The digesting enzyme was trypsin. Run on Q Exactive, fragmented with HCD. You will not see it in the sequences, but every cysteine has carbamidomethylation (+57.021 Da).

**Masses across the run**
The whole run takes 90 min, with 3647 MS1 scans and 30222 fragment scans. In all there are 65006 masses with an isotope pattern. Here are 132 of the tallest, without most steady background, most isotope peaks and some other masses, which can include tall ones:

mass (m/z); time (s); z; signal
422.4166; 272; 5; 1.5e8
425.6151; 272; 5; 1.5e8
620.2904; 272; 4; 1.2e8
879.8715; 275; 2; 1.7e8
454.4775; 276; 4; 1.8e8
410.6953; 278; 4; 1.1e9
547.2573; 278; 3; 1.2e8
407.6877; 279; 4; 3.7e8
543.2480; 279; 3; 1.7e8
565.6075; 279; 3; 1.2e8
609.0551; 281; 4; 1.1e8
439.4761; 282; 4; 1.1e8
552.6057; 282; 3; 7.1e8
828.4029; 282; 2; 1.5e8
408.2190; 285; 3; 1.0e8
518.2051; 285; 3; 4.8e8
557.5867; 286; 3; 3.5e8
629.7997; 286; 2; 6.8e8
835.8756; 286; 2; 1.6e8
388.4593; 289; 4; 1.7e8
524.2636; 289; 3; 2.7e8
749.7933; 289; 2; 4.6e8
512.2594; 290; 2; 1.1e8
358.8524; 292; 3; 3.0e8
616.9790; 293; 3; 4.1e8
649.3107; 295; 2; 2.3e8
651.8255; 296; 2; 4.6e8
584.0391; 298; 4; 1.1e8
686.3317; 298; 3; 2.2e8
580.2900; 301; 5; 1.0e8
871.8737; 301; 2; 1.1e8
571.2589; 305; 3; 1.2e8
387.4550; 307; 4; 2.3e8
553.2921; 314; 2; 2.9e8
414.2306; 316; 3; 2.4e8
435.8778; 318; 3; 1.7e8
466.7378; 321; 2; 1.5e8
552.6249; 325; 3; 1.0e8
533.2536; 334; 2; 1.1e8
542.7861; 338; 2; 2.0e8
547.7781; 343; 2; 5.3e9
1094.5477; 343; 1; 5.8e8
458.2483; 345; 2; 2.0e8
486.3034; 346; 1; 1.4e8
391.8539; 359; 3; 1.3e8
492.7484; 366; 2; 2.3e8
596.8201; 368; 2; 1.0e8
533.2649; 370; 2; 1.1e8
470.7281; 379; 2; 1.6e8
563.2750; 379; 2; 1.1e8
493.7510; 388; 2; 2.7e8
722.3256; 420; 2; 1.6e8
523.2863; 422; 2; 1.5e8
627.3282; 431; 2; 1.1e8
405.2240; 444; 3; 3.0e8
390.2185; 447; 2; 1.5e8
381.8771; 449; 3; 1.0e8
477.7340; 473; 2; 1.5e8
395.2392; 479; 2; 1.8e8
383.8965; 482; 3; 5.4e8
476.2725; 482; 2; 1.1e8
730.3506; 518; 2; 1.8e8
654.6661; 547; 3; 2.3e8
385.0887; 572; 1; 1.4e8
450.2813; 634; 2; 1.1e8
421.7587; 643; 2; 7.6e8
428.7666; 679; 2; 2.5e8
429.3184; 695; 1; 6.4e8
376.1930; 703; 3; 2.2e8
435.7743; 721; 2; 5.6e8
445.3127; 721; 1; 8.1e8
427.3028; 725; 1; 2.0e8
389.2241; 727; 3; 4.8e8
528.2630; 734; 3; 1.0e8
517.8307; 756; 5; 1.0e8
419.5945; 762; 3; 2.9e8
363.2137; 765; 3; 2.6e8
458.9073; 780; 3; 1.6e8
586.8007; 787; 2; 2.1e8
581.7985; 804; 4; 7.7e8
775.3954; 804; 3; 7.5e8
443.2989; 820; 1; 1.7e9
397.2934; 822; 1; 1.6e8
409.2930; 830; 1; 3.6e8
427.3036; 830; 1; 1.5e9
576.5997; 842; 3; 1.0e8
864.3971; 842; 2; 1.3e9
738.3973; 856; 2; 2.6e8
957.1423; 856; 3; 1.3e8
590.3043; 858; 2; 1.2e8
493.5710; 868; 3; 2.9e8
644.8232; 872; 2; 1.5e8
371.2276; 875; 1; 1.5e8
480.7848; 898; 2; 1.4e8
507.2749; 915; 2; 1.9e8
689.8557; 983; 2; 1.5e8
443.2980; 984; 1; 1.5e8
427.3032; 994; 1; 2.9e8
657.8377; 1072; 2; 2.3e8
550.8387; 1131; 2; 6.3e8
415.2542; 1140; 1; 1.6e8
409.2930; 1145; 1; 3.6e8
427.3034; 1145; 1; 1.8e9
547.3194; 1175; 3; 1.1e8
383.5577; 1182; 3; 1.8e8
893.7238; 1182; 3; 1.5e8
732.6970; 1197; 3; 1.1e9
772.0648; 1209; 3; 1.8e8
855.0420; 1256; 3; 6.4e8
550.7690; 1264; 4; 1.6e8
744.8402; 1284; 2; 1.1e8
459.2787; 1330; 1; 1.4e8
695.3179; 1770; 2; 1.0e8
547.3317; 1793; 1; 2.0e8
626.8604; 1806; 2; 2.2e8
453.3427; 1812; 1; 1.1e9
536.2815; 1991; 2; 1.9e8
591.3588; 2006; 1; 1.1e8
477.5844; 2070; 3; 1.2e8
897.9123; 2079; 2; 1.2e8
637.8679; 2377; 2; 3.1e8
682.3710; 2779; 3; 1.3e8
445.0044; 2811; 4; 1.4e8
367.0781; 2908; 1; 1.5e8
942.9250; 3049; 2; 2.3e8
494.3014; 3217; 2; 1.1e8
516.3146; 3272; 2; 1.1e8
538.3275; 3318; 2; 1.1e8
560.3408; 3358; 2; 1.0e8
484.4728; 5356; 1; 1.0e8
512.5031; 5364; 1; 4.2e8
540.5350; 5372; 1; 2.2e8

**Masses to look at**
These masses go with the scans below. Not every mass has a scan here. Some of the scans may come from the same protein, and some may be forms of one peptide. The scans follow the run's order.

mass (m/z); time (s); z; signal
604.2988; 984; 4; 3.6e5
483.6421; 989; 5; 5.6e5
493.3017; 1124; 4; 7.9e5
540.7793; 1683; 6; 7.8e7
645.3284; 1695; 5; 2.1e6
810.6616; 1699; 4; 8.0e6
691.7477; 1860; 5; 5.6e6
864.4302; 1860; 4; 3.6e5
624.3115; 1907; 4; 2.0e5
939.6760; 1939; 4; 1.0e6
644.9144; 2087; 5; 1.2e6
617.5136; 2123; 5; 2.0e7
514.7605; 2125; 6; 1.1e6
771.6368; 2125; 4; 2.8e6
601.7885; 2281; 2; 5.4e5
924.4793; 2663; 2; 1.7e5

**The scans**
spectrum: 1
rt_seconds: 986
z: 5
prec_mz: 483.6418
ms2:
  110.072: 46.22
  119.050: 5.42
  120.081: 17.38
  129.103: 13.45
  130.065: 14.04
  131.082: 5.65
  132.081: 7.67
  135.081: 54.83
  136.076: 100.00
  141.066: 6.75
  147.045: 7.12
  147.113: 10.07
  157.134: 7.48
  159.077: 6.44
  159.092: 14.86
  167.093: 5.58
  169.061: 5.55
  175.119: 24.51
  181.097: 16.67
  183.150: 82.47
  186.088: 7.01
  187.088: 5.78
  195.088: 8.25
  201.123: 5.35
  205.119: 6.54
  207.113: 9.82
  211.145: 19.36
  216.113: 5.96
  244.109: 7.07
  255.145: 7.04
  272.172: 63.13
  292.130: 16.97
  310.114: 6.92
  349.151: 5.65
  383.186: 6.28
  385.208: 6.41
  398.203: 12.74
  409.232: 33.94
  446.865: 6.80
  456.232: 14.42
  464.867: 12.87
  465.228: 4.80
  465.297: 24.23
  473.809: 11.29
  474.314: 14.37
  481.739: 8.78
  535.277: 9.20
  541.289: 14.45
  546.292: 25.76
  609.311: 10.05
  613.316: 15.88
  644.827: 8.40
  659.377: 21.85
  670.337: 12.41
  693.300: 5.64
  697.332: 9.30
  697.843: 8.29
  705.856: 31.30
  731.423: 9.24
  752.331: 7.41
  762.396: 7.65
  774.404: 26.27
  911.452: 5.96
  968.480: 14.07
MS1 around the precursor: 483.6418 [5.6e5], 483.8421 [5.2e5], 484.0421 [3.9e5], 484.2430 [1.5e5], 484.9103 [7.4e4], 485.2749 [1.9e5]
Fragment annotation: 175.119: y1 +R; 272.172: y2 +P; 409.232: y3 +H; 205.119: y3^2; 546.292: y4 +H; 659.377: y5 +I; 774.404: y6 +D; 911.452: y7 +H; 456.232: y7^2; 968.480: y8 +G; 541.289: y9^2 +L; 613.316: y11^2 +GS; 670.337: y12^2 +N; 705.856: y13^2 +A; 762.396: y14^2 +I; 292.130: b2 +YQ; 349.151: b3 +G; 693.300: b6 +WSA; 255.145: y2-NH3; 697.332: y13-NH3^2; 131.082: internal SA-CO; 141.066: internal SA-H2O; 159.077: internal SA; 167.093: internal GH-CO; 183.150: internal PI-CO; 186.088: internal QG; 195.088: internal GH; 201.123: internal SL; 211.145: internal PI; 216.113: internal GW-CO; 244.109: internal GW; 310.114: internal GHD; 110.072: imm. H; 136.076: imm. Y; 159.092: imm. W
Interpretation: YQGWSATPIANGSLGHDIHHPR (99%)

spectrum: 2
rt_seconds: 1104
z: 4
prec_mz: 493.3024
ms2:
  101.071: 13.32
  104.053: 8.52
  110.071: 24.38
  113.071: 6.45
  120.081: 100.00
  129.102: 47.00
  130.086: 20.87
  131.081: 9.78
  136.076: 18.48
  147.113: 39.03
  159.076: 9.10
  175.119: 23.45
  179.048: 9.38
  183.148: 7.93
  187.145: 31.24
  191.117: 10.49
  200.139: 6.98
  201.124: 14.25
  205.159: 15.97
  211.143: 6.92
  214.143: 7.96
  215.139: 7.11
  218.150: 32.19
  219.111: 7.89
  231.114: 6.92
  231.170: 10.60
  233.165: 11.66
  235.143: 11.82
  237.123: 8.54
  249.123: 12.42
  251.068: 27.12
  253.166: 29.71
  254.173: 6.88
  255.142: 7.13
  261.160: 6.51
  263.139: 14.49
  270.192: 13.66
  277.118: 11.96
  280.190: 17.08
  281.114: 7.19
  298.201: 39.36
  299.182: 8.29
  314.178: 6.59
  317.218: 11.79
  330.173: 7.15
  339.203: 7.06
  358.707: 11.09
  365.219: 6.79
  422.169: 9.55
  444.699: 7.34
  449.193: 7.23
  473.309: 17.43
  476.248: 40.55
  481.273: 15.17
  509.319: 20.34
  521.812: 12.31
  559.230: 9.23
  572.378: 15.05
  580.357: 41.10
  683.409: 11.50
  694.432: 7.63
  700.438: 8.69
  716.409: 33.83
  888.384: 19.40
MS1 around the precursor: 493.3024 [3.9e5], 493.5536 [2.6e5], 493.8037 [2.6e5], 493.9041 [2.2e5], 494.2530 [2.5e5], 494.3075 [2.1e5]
Fragment annotation: 147.113: y1 +K; 317.218: y3 +GL; 473.309: y5 +GV; 572.378: y6 +V; 700.438: y7 +Q; 299.182: b3 +RAA; 509.319: b5 +PL; 580.357: b6 +A; 129.102: y1-H2O; 130.086: y1-NH3; 683.409: y7-NH3; 521.812: b11-H2O^2; 339.203: internal PLQ; 101.071: imm. Q
Interpretation: RAAPLAPKPGTPLQVGVGLK (90%)

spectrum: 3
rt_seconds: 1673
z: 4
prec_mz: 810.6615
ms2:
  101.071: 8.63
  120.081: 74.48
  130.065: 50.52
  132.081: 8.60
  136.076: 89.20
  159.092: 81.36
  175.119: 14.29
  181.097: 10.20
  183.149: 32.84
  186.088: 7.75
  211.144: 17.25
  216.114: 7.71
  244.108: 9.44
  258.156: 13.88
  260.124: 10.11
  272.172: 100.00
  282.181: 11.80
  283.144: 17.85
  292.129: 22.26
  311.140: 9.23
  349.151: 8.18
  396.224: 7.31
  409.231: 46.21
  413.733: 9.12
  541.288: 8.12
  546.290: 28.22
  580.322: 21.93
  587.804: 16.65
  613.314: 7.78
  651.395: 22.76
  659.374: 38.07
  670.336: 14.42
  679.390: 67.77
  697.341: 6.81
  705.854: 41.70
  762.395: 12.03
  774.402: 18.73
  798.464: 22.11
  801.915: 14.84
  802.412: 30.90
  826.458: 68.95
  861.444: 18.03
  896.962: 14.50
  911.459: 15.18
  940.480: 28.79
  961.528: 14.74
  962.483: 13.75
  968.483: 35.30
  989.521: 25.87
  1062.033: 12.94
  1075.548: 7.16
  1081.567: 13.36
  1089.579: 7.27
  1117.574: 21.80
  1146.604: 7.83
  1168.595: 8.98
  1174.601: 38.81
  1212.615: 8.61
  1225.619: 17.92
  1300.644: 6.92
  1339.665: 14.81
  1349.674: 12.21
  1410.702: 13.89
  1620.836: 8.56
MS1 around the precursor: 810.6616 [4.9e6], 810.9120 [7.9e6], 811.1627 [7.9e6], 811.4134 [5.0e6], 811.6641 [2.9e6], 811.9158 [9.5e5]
Compared with scan 1, the neutral mass is about 825.44 Da heavier. The peaks in common include that scan's y6, y7, y8, y9^2, y11^2, y12^2, y13^2 and y14^2. Moved by the same mass: that scan's b2 to 1117.574 (b10 here), b3 to 1174.601 (b11 here).
Fragment annotation: 175.119: y1 +R; 272.172: y2 +P; 409.231: y3 +H; 546.290: y4 +H; 659.374: y5 +I; 774.402: y6 +D; 911.459: y7 +H; 968.483: y8 +G; 1081.567: y9 +L; 541.288: y9^2; 1168.595: y10 +S; 1225.619: y11 +G; 613.314: y11^2; 1339.665: y12 +N; 670.336: y12^2; 1410.702: y13 +A; 705.854: y13^2; 762.395: y14^2 +I; 1620.836: y15 +P; 861.444: y16^2 +T; 896.962: y17^2 +A; 940.480: y18^2 +S; 1062.033: y20^2 +GW; 962.483: y27^3; 258.156: b2 +RT; 580.322: b6; 679.390: b7 +V; 826.458: b8 +F; 413.733: b8^2; 989.521: b9 +Y; 1117.574: b10 +Q; 1174.601: b11 +G; 587.804: b11^2; 697.341: y13-NH3^2; 801.915: y15-H2O^2; 802.412: y15-NH3^2; 651.395: a7; 798.464: a8; 961.528: a9; 1089.579: a10; 1146.604: a11; 183.149: internal PI-CO; 186.088: internal QG; 211.144: internal PI; 216.114: internal GW-CO; 244.108: internal GW; 260.124: internal SAT; 282.181: internal PIA; 283.144: internal FY-CO; 292.129: internal YQ; 311.140: internal FY; 349.151: internal YQG; 396.224: internal PIAN; 101.071: imm. Q; 120.081: imm. F; 136.076: imm. Y; 159.092: imm. W
Interpretation: RTPPAGVFYQGWSATPIANGSLGHDIHHPR (99%)

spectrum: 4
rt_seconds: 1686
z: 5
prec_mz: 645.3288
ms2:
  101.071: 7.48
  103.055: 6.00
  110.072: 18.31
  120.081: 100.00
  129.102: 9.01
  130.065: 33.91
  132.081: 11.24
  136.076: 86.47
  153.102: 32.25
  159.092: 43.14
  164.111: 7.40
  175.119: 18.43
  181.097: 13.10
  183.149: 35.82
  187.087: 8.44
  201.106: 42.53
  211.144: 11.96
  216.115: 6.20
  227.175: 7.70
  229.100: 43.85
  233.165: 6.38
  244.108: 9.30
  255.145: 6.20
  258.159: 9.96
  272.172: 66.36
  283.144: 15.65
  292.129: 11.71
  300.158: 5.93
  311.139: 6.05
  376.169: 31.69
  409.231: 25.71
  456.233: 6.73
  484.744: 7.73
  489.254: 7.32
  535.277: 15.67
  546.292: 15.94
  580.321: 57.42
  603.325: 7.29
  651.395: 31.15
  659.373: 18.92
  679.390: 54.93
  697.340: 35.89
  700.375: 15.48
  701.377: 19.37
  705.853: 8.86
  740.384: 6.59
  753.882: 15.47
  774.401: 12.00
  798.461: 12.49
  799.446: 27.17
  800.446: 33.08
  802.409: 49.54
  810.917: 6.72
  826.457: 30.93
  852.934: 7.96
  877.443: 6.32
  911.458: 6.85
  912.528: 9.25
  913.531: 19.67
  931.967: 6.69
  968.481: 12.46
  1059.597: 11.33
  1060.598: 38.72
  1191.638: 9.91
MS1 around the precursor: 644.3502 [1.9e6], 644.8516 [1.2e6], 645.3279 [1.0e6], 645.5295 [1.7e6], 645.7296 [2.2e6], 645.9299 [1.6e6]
Fragment annotation: 175.119: y1 +R; 272.172: y2 +P; 409.231: y3 +H; 546.292: y4 +H; 659.373: y5 +I; 774.401: y6 +D; 911.458: y7 +H; 456.233: y7^2; 968.481: y8 +G; 484.744: y8^2; 697.340: y13^2; 753.882: y14^2 +I; 802.409: y15^2 +P; 535.277: y15^3; 852.934: y16^2 +T; 931.967: y18^2 +SA; 258.159: b2 +RT; 580.321: b6; 679.390: b7 +V; 826.457: b8 +F; 255.145: y2-NH3; 651.395: a7; 798.461: a8; 183.149: internal PI-CO; 211.144: internal PI; 216.115: internal GW-CO; 244.108: internal GW; 283.144: internal FY-CO; 292.129: internal YQ; 311.139: internal FY; 101.071: imm. Q; 110.072: imm. H; 120.081: imm. F; 136.076: imm. Y; 159.092: imm. W
Interpretation: RTPPAGVFYQGWSATPIAN(-17.03)GSLGHDIHHPR (35%)

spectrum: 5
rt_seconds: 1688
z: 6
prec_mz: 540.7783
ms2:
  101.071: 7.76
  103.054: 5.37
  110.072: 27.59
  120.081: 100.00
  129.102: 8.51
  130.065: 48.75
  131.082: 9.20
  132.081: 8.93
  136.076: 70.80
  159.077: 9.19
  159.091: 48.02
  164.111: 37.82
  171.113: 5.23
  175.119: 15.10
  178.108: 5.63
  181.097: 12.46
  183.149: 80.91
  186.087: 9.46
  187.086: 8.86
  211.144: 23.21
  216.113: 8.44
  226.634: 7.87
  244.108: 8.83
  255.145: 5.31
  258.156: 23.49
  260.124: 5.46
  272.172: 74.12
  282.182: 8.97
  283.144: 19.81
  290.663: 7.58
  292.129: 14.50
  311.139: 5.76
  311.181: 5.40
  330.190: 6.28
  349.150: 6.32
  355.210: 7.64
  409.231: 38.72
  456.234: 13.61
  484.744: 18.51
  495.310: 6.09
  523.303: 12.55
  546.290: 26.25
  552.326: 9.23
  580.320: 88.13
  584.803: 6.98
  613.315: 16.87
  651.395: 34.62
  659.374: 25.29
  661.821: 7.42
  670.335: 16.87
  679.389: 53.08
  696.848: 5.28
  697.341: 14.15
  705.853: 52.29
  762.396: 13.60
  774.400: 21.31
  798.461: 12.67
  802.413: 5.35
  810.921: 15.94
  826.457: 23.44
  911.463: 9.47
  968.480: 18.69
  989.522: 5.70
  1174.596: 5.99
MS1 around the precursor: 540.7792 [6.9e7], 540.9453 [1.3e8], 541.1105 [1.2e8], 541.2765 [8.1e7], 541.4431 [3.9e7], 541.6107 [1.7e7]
Same neutral mass as scan 3, at another charge and at about the same time. Recurring here: scan 3's y5, y6, y7, y8, y11^2, y12^2, y13^2 and y14^2.
Fragment annotation: 175.119: y1 +R; 272.172: y2 +P; 409.231: y3 +H; 546.290: y4 +H; 659.374: y5 +I; 330.190: y5^2; 774.400: y6 +D; 911.463: y7 +H; 456.234: y7^2; 968.480: y8 +G; 484.744: y8^2; 584.803: y10^2 +SL; 613.315: y11^2 +G; 670.335: y12^2 +N; 705.853: y13^2 +A; 762.396: y14^2 +I; 810.921: y15^2 +P; 258.156: b2 +RT; 355.210: b3 +P; 178.108: b3^2; 226.634: b4^2 +P; 523.303: b5 +A; 580.320: b6 +G; 290.663: b6^2; 679.389: b7 +V; 826.457: b8 +F; 989.522: b9 +Y; 1174.596: b11 +QG; 255.145: y2-NH3; 661.821: y12-NH3^2; 696.848: y13-H2O^2; 697.341: y13-NH3^2; 802.413: y15-NH3^2; 552.326: a6; 651.395: a7; 798.461: a8; 131.082: internal SA-CO; 159.077: internal SA; 171.113: internal LG; 183.149: internal PI-CO; 186.087: internal QG; 211.144: internal PI; 216.113: internal GW-CO; 244.108: internal GW; 260.124: internal SAT; 282.182: internal PIA; 283.144: internal FY-CO; 292.129: internal YQ; 311.139: internal FY; 349.150: internal YQG; 101.071: imm. Q; 110.072: imm. H; 120.081: imm. F; 136.076: imm. Y; 159.091: imm. W
Interpretation: RTPPAGVFYQGWSATPIANGSLGHDIHHPR (99%)

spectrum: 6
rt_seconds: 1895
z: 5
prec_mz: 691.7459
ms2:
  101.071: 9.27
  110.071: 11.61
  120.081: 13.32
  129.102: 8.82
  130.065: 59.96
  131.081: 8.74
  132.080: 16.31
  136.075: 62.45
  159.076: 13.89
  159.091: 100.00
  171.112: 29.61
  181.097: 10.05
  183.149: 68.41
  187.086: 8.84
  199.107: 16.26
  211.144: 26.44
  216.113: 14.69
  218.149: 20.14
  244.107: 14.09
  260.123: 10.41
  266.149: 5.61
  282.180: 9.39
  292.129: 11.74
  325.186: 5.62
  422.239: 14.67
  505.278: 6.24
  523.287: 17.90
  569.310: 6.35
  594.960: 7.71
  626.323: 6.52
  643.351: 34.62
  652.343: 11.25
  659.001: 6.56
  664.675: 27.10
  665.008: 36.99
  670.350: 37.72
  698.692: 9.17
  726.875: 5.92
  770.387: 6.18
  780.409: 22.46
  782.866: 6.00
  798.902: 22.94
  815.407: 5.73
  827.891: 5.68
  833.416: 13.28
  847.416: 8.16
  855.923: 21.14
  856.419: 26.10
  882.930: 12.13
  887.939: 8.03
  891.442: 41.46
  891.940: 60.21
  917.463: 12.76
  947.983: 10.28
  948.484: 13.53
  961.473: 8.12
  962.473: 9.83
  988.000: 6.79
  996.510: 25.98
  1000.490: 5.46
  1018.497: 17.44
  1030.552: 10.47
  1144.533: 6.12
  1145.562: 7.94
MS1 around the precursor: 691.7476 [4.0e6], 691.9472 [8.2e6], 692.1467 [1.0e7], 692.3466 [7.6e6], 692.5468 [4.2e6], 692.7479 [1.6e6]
Fragment annotation: 218.149: y2 +AK; 643.351: y6; 780.409: y7 +H; 917.463: y8 +H; 1030.552: y9 +I; 726.875: y13^2; 770.387: y14^2 +S; 798.902: y15^2 +G; 855.923: y16^2 +N; 891.442: y17^2 +A; 947.983: y18^2 +I; 996.510: y19^2 +P; 664.675: y19^3; 199.107: b2 +TP; 523.287: b6; 670.350: b7 +F; 833.416: b8 +Y; 961.473: b9 +Q; 1018.497: b10 +G; 129.102: y1-H2O; 626.323: y6-NH3; 847.416: y16-NH3^2; 882.930: y17-NH3^2; 988.000: y19-NH3^2; 181.097: b2-H2O; 505.278: b6-H2O; 652.343: b7-H2O; 815.407: b8-H2O; 1000.490: b10-H2O; 171.112: a2; 131.081: internal SA-CO; 159.076: internal SA; 183.149: internal PI-CO; 211.144: internal PI; 216.113: internal GW-CO; 244.107: internal GW; 260.123: internal SAT; 266.149: internal PPA; 282.180: internal PIA; 292.129: internal YQ; 325.186: internal PAGV; 422.239: internal PPAGV; 569.310: internal PPAGVF; 101.071: imm. Q; 110.071: imm. H; 120.081: imm. F; 136.075: imm. Y; 159.091: imm. W; 665.008: y19^3 iso1; 856.419: y16^2 iso1; 891.940: y17^2 iso1; 948.484: y18^2 iso1; 962.473: b9 iso1
Interpretation: TPPAGVFYQGWSATPIANGSLGHDIHHPRGDAK (99%)

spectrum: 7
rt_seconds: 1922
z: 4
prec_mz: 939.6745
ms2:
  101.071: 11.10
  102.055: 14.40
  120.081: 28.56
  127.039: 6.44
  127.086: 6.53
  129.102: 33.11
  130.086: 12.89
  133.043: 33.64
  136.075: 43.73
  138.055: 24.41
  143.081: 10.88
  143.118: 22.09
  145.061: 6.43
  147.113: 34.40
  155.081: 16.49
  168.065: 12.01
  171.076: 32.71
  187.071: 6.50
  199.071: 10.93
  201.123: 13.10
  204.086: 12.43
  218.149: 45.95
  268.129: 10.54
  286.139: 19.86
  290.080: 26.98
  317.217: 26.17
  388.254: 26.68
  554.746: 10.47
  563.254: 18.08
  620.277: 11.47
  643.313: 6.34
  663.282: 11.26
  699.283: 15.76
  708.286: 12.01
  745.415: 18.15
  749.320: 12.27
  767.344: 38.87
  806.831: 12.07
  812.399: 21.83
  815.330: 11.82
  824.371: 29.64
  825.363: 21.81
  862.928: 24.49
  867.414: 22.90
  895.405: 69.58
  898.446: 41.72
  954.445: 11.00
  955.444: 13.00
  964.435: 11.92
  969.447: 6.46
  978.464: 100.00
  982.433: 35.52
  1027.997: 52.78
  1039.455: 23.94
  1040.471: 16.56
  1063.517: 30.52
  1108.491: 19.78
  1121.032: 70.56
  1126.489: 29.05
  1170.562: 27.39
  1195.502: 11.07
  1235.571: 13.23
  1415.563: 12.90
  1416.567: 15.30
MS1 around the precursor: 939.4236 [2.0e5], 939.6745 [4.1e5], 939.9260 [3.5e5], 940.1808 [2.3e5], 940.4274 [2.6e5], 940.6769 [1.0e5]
Fragment annotation: 147.113: y1 +K; 218.149: y2 +A; 317.217: y3 +V; 388.254: y4 +A; 745.415: y8; 812.399: y16^2; 862.928: y17^2 +T; 898.446: y18^2 +A; 978.464: y19^2 +C; 1027.997: y20^2 +V; 1063.517: y21^2 +A; 1121.032: y22^2 +D; 1170.562: y23^2 +V; 563.254: b5; 620.277: b6 +G; 767.344: b7 +F; 824.371: b8 +G; 895.405: b9 +A; 982.433: b10 +S; 1039.455: b11 +G; 1126.489: b12 +S; 1415.563: b14 +CE; 708.286: b14^2; 815.330: b16^2 +VD; 129.102: y1-H2O; 130.086: y1-NH3; 201.123: y2-NH3; 969.447: y19-H2O^2; 964.435: b10-H2O; 554.746: b12-H2O^2; 699.283: b14-H2O^2; 101.071: a2; 867.414: a9; 954.445: a10; 143.081: internal AA; 145.061: internal SG; 187.071: internal DA; 286.139: internal VDA; 290.080: internal CE; 102.055: imm. E; 120.081: imm. F; 133.043: imm. C(cam); 136.075: imm. Y; 955.444: a10 iso1; 1416.567: b14 iso1
Interpretation: AGYRDGFGASGSCEVDAVCATQSGTRAYDNATAAVAK isolated at M+1 (99%)

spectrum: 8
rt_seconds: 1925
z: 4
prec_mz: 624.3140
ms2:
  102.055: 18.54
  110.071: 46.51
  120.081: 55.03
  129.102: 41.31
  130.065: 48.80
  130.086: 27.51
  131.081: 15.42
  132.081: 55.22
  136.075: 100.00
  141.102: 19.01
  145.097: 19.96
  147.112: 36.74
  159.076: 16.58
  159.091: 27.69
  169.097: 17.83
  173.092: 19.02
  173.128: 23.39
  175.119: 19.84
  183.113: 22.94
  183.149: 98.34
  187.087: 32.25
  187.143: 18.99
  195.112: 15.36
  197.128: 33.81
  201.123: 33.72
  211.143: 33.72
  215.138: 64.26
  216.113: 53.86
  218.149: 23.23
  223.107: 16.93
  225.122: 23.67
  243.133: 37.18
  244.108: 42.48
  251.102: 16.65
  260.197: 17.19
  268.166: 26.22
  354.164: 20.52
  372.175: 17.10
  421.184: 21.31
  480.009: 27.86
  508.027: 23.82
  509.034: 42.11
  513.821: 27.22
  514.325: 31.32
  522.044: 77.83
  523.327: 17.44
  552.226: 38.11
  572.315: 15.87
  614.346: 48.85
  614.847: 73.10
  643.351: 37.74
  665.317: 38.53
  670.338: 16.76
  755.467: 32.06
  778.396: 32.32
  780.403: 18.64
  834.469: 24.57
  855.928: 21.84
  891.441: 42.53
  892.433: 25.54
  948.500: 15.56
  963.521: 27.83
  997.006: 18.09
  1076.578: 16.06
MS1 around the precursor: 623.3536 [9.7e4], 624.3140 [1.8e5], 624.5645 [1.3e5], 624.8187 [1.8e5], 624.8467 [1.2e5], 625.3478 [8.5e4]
Compared with scan 6, this peptide measures about 960.47 Da lighter. Recurring here: scan 6's y2, y6, y7, y16^2 and y17^2.
Fragment annotation: 147.112: y1 +K; 218.149: y2 +A; 643.351: y6; 780.403: y7 +H; 670.338: y12^2; 855.928: y16^2; 891.441: y17^2 +A; 244.108: b2 +GW; 129.102: y1-H2O; 130.086: y1-NH3; 201.123: y2-NH3; 187.087: y4-NH3^2; 216.113: a2; 372.175: internal HHP; 110.071: imm. H; 159.091: imm. W
Interpretation: GWSATPIANGSLGHDIHHPRGDAK (90%)

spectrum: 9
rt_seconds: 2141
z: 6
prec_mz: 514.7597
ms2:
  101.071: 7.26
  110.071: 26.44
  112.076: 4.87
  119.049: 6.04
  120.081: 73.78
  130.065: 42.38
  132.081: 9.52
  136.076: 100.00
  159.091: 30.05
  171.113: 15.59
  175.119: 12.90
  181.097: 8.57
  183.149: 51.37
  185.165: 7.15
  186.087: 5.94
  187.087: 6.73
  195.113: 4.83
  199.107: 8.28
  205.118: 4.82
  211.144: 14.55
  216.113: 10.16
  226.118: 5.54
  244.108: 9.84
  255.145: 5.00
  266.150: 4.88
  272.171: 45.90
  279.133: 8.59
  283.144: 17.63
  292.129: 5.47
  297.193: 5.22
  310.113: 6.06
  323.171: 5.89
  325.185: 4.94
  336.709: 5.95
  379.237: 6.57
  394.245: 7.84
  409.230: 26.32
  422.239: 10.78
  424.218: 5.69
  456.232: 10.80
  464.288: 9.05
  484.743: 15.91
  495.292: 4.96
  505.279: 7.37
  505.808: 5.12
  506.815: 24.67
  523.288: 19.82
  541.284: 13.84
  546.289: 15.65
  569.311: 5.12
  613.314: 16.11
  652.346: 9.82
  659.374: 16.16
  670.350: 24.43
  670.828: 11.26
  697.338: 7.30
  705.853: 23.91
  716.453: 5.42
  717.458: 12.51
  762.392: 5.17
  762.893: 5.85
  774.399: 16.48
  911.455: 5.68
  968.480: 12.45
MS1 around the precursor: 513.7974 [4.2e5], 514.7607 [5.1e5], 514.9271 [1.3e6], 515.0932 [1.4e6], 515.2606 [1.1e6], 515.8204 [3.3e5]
Compared with scan 3, this peptide measures about 156.10 Da lighter. Shared peaks include that scan's y5, y6, y7, y8, y9^2, y11^2, y13^2 and y14^2. Moved by the same mass: scan 3's b6 to 424.218 (b5 here), b7 to 523.288 (b6 here), b8 to 670.350 (b7 here).
Fragment annotation: 175.119: y1 +R; 272.171: y2 +P; 409.230: y3 +H; 205.118: y3^2; 546.289: y4 +H; 659.374: y5 +I; 774.399: y6 +D; 911.455: y7 +H; 456.232: y7^2; 968.480: y8 +G; 484.743: y8^2; 541.284: y9^2 +L; 613.314: y11^2 +GS; 705.853: y13^2 +AN; 762.392: y14^2 +I; 199.107: b2 +TP; 424.218: b5 +PAG; 523.288: b6 +V; 670.350: b7 +F; 255.145: y2-NH3; 697.338: y13-NH3^2; 181.097: b2-H2O; 505.279: b6-H2O; 652.346: b7-H2O; 171.113: a2; 495.292: a6; 183.149: internal PI-CO; 186.087: internal QG; 195.113: internal PP; 211.144: internal PI; 216.113: internal GW-CO; 226.118: internal PAG; 244.108: internal GW; 266.150: internal PPA; 292.129: internal YQ; 310.113: internal GHD; 323.171: internal PPAG; 325.185: internal PAGV; 422.239: internal PPAGV; 569.311: internal PPAGVF; 101.071: imm. Q; 110.071: imm. H; 120.081: imm. F; 136.076: imm. Y; 159.091: imm. W; 762.893: y14^2 iso1
Interpretation: TPPAGVFYQGWSATPIANGSLGHDIHHPR (99%)

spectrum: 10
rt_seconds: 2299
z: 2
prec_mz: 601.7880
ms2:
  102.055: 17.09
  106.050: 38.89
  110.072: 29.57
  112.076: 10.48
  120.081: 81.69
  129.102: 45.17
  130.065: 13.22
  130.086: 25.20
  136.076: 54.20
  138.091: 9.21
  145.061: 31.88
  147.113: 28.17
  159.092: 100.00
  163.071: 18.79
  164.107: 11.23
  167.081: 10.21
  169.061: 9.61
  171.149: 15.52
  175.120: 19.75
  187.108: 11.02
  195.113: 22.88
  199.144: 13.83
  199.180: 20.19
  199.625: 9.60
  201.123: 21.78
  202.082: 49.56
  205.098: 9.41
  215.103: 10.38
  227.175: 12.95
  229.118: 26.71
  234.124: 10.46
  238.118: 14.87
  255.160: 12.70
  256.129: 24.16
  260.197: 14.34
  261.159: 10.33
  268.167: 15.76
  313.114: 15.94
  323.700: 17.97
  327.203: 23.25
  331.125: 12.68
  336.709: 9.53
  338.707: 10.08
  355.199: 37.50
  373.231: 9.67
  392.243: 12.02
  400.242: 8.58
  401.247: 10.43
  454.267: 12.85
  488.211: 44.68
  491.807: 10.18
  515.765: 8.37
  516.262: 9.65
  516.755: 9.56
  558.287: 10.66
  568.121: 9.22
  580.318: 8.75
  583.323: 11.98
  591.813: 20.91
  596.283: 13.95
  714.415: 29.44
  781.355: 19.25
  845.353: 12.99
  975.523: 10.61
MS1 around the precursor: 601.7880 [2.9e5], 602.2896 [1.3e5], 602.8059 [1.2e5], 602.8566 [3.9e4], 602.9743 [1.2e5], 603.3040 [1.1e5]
Fragment annotation: 106.050: y1 +S; 163.071: y2 +G; 215.103: b2 +VD; 145.061: y2-H2O; 202.082: y3-H2O; 331.125: y4-H2O; 187.108: a2; 238.118: internal PSA-H2O; 256.129: internal PSA; 355.199: internal PSAV; 454.267: internal PSAVV; 102.055: imm. E; 159.092: imm. W
Interpretation: VDWPSAVVEGGS (35%)

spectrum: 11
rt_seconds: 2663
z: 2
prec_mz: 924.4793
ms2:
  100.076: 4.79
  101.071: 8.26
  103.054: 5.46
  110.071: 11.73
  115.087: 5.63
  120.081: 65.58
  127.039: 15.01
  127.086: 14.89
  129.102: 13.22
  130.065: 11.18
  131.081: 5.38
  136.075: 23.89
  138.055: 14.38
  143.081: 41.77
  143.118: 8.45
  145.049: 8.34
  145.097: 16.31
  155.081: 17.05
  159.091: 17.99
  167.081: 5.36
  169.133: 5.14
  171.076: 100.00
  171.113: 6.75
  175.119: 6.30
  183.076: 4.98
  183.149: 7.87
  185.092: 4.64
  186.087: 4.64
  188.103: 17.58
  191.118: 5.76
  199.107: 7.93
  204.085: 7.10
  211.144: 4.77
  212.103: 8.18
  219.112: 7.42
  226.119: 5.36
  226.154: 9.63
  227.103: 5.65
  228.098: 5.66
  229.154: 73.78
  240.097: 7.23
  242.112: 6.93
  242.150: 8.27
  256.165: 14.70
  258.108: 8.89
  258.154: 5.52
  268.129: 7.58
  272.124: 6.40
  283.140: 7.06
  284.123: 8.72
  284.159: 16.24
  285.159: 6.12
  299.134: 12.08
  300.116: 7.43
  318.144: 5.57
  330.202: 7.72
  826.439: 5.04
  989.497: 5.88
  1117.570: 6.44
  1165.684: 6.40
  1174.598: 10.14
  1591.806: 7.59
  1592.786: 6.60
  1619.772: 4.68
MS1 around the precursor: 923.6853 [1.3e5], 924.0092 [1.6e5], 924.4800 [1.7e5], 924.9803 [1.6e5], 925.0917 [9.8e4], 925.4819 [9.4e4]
Compared with scan 3, the neutral mass is about 1391.67 Da lighter. Recurring here: that scan's b2, b10 and b11.
Fragment annotation: 229.154: y2 +PI; 330.202: y3 +T; 258.154: b2 +RT; 1117.570: b10; 1174.598: b11 +G; 1619.772: b15; 211.144: y2-H2O; 226.119: internal PAG; 101.071: imm. Q; 120.081: imm. F; 136.075: imm. Y; 159.091: imm. W
Interpretation: RTPPAGVFYQGWSATPI (60%)

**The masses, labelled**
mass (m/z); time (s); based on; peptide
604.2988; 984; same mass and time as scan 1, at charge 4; YQGWSATPIANGSLGHDIHHPR
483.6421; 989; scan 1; YQGWSATPIANGSLGHDIHHPR
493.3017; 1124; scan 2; RAAPLAPKPGTPLQVGVGLK
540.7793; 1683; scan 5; RTPPAGVFYQGWSATPIANGSLGHDIHHPR
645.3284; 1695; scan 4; RTPPAGVFYQGWSATPIAN(-17.03)GSLGHDIHHPR (only a guess)
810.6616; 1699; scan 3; RTPPAGVFYQGWSATPIANGSLGHDIHHPR
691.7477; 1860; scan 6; TPPAGVFYQGWSATPIANGSLGHDIHHPRGDAK
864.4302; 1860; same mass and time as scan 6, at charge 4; TPPAGVFYQGWSATPIANGSLGHDIHHPRGDAK
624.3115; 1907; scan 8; GWSATPIANGSLGHDIHHPRGDAK
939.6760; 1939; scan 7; AGYRDGFGASGSCEVDAVCATQSGTRAYDNATAAVAK isolated at M+1
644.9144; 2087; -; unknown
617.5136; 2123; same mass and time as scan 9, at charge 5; TPPAGVFYQGWSATPIANGSLGHDIHHPR
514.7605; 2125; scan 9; TPPAGVFYQGWSATPIANGSLGHDIHHPR
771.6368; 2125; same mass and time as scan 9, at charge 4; TPPAGVFYQGWSATPIANGSLGHDIHHPR
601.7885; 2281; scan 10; VDWPSAVVEGGS (only a guess)
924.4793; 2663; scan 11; RTPPAGVFYQGWSATPI (uncertain)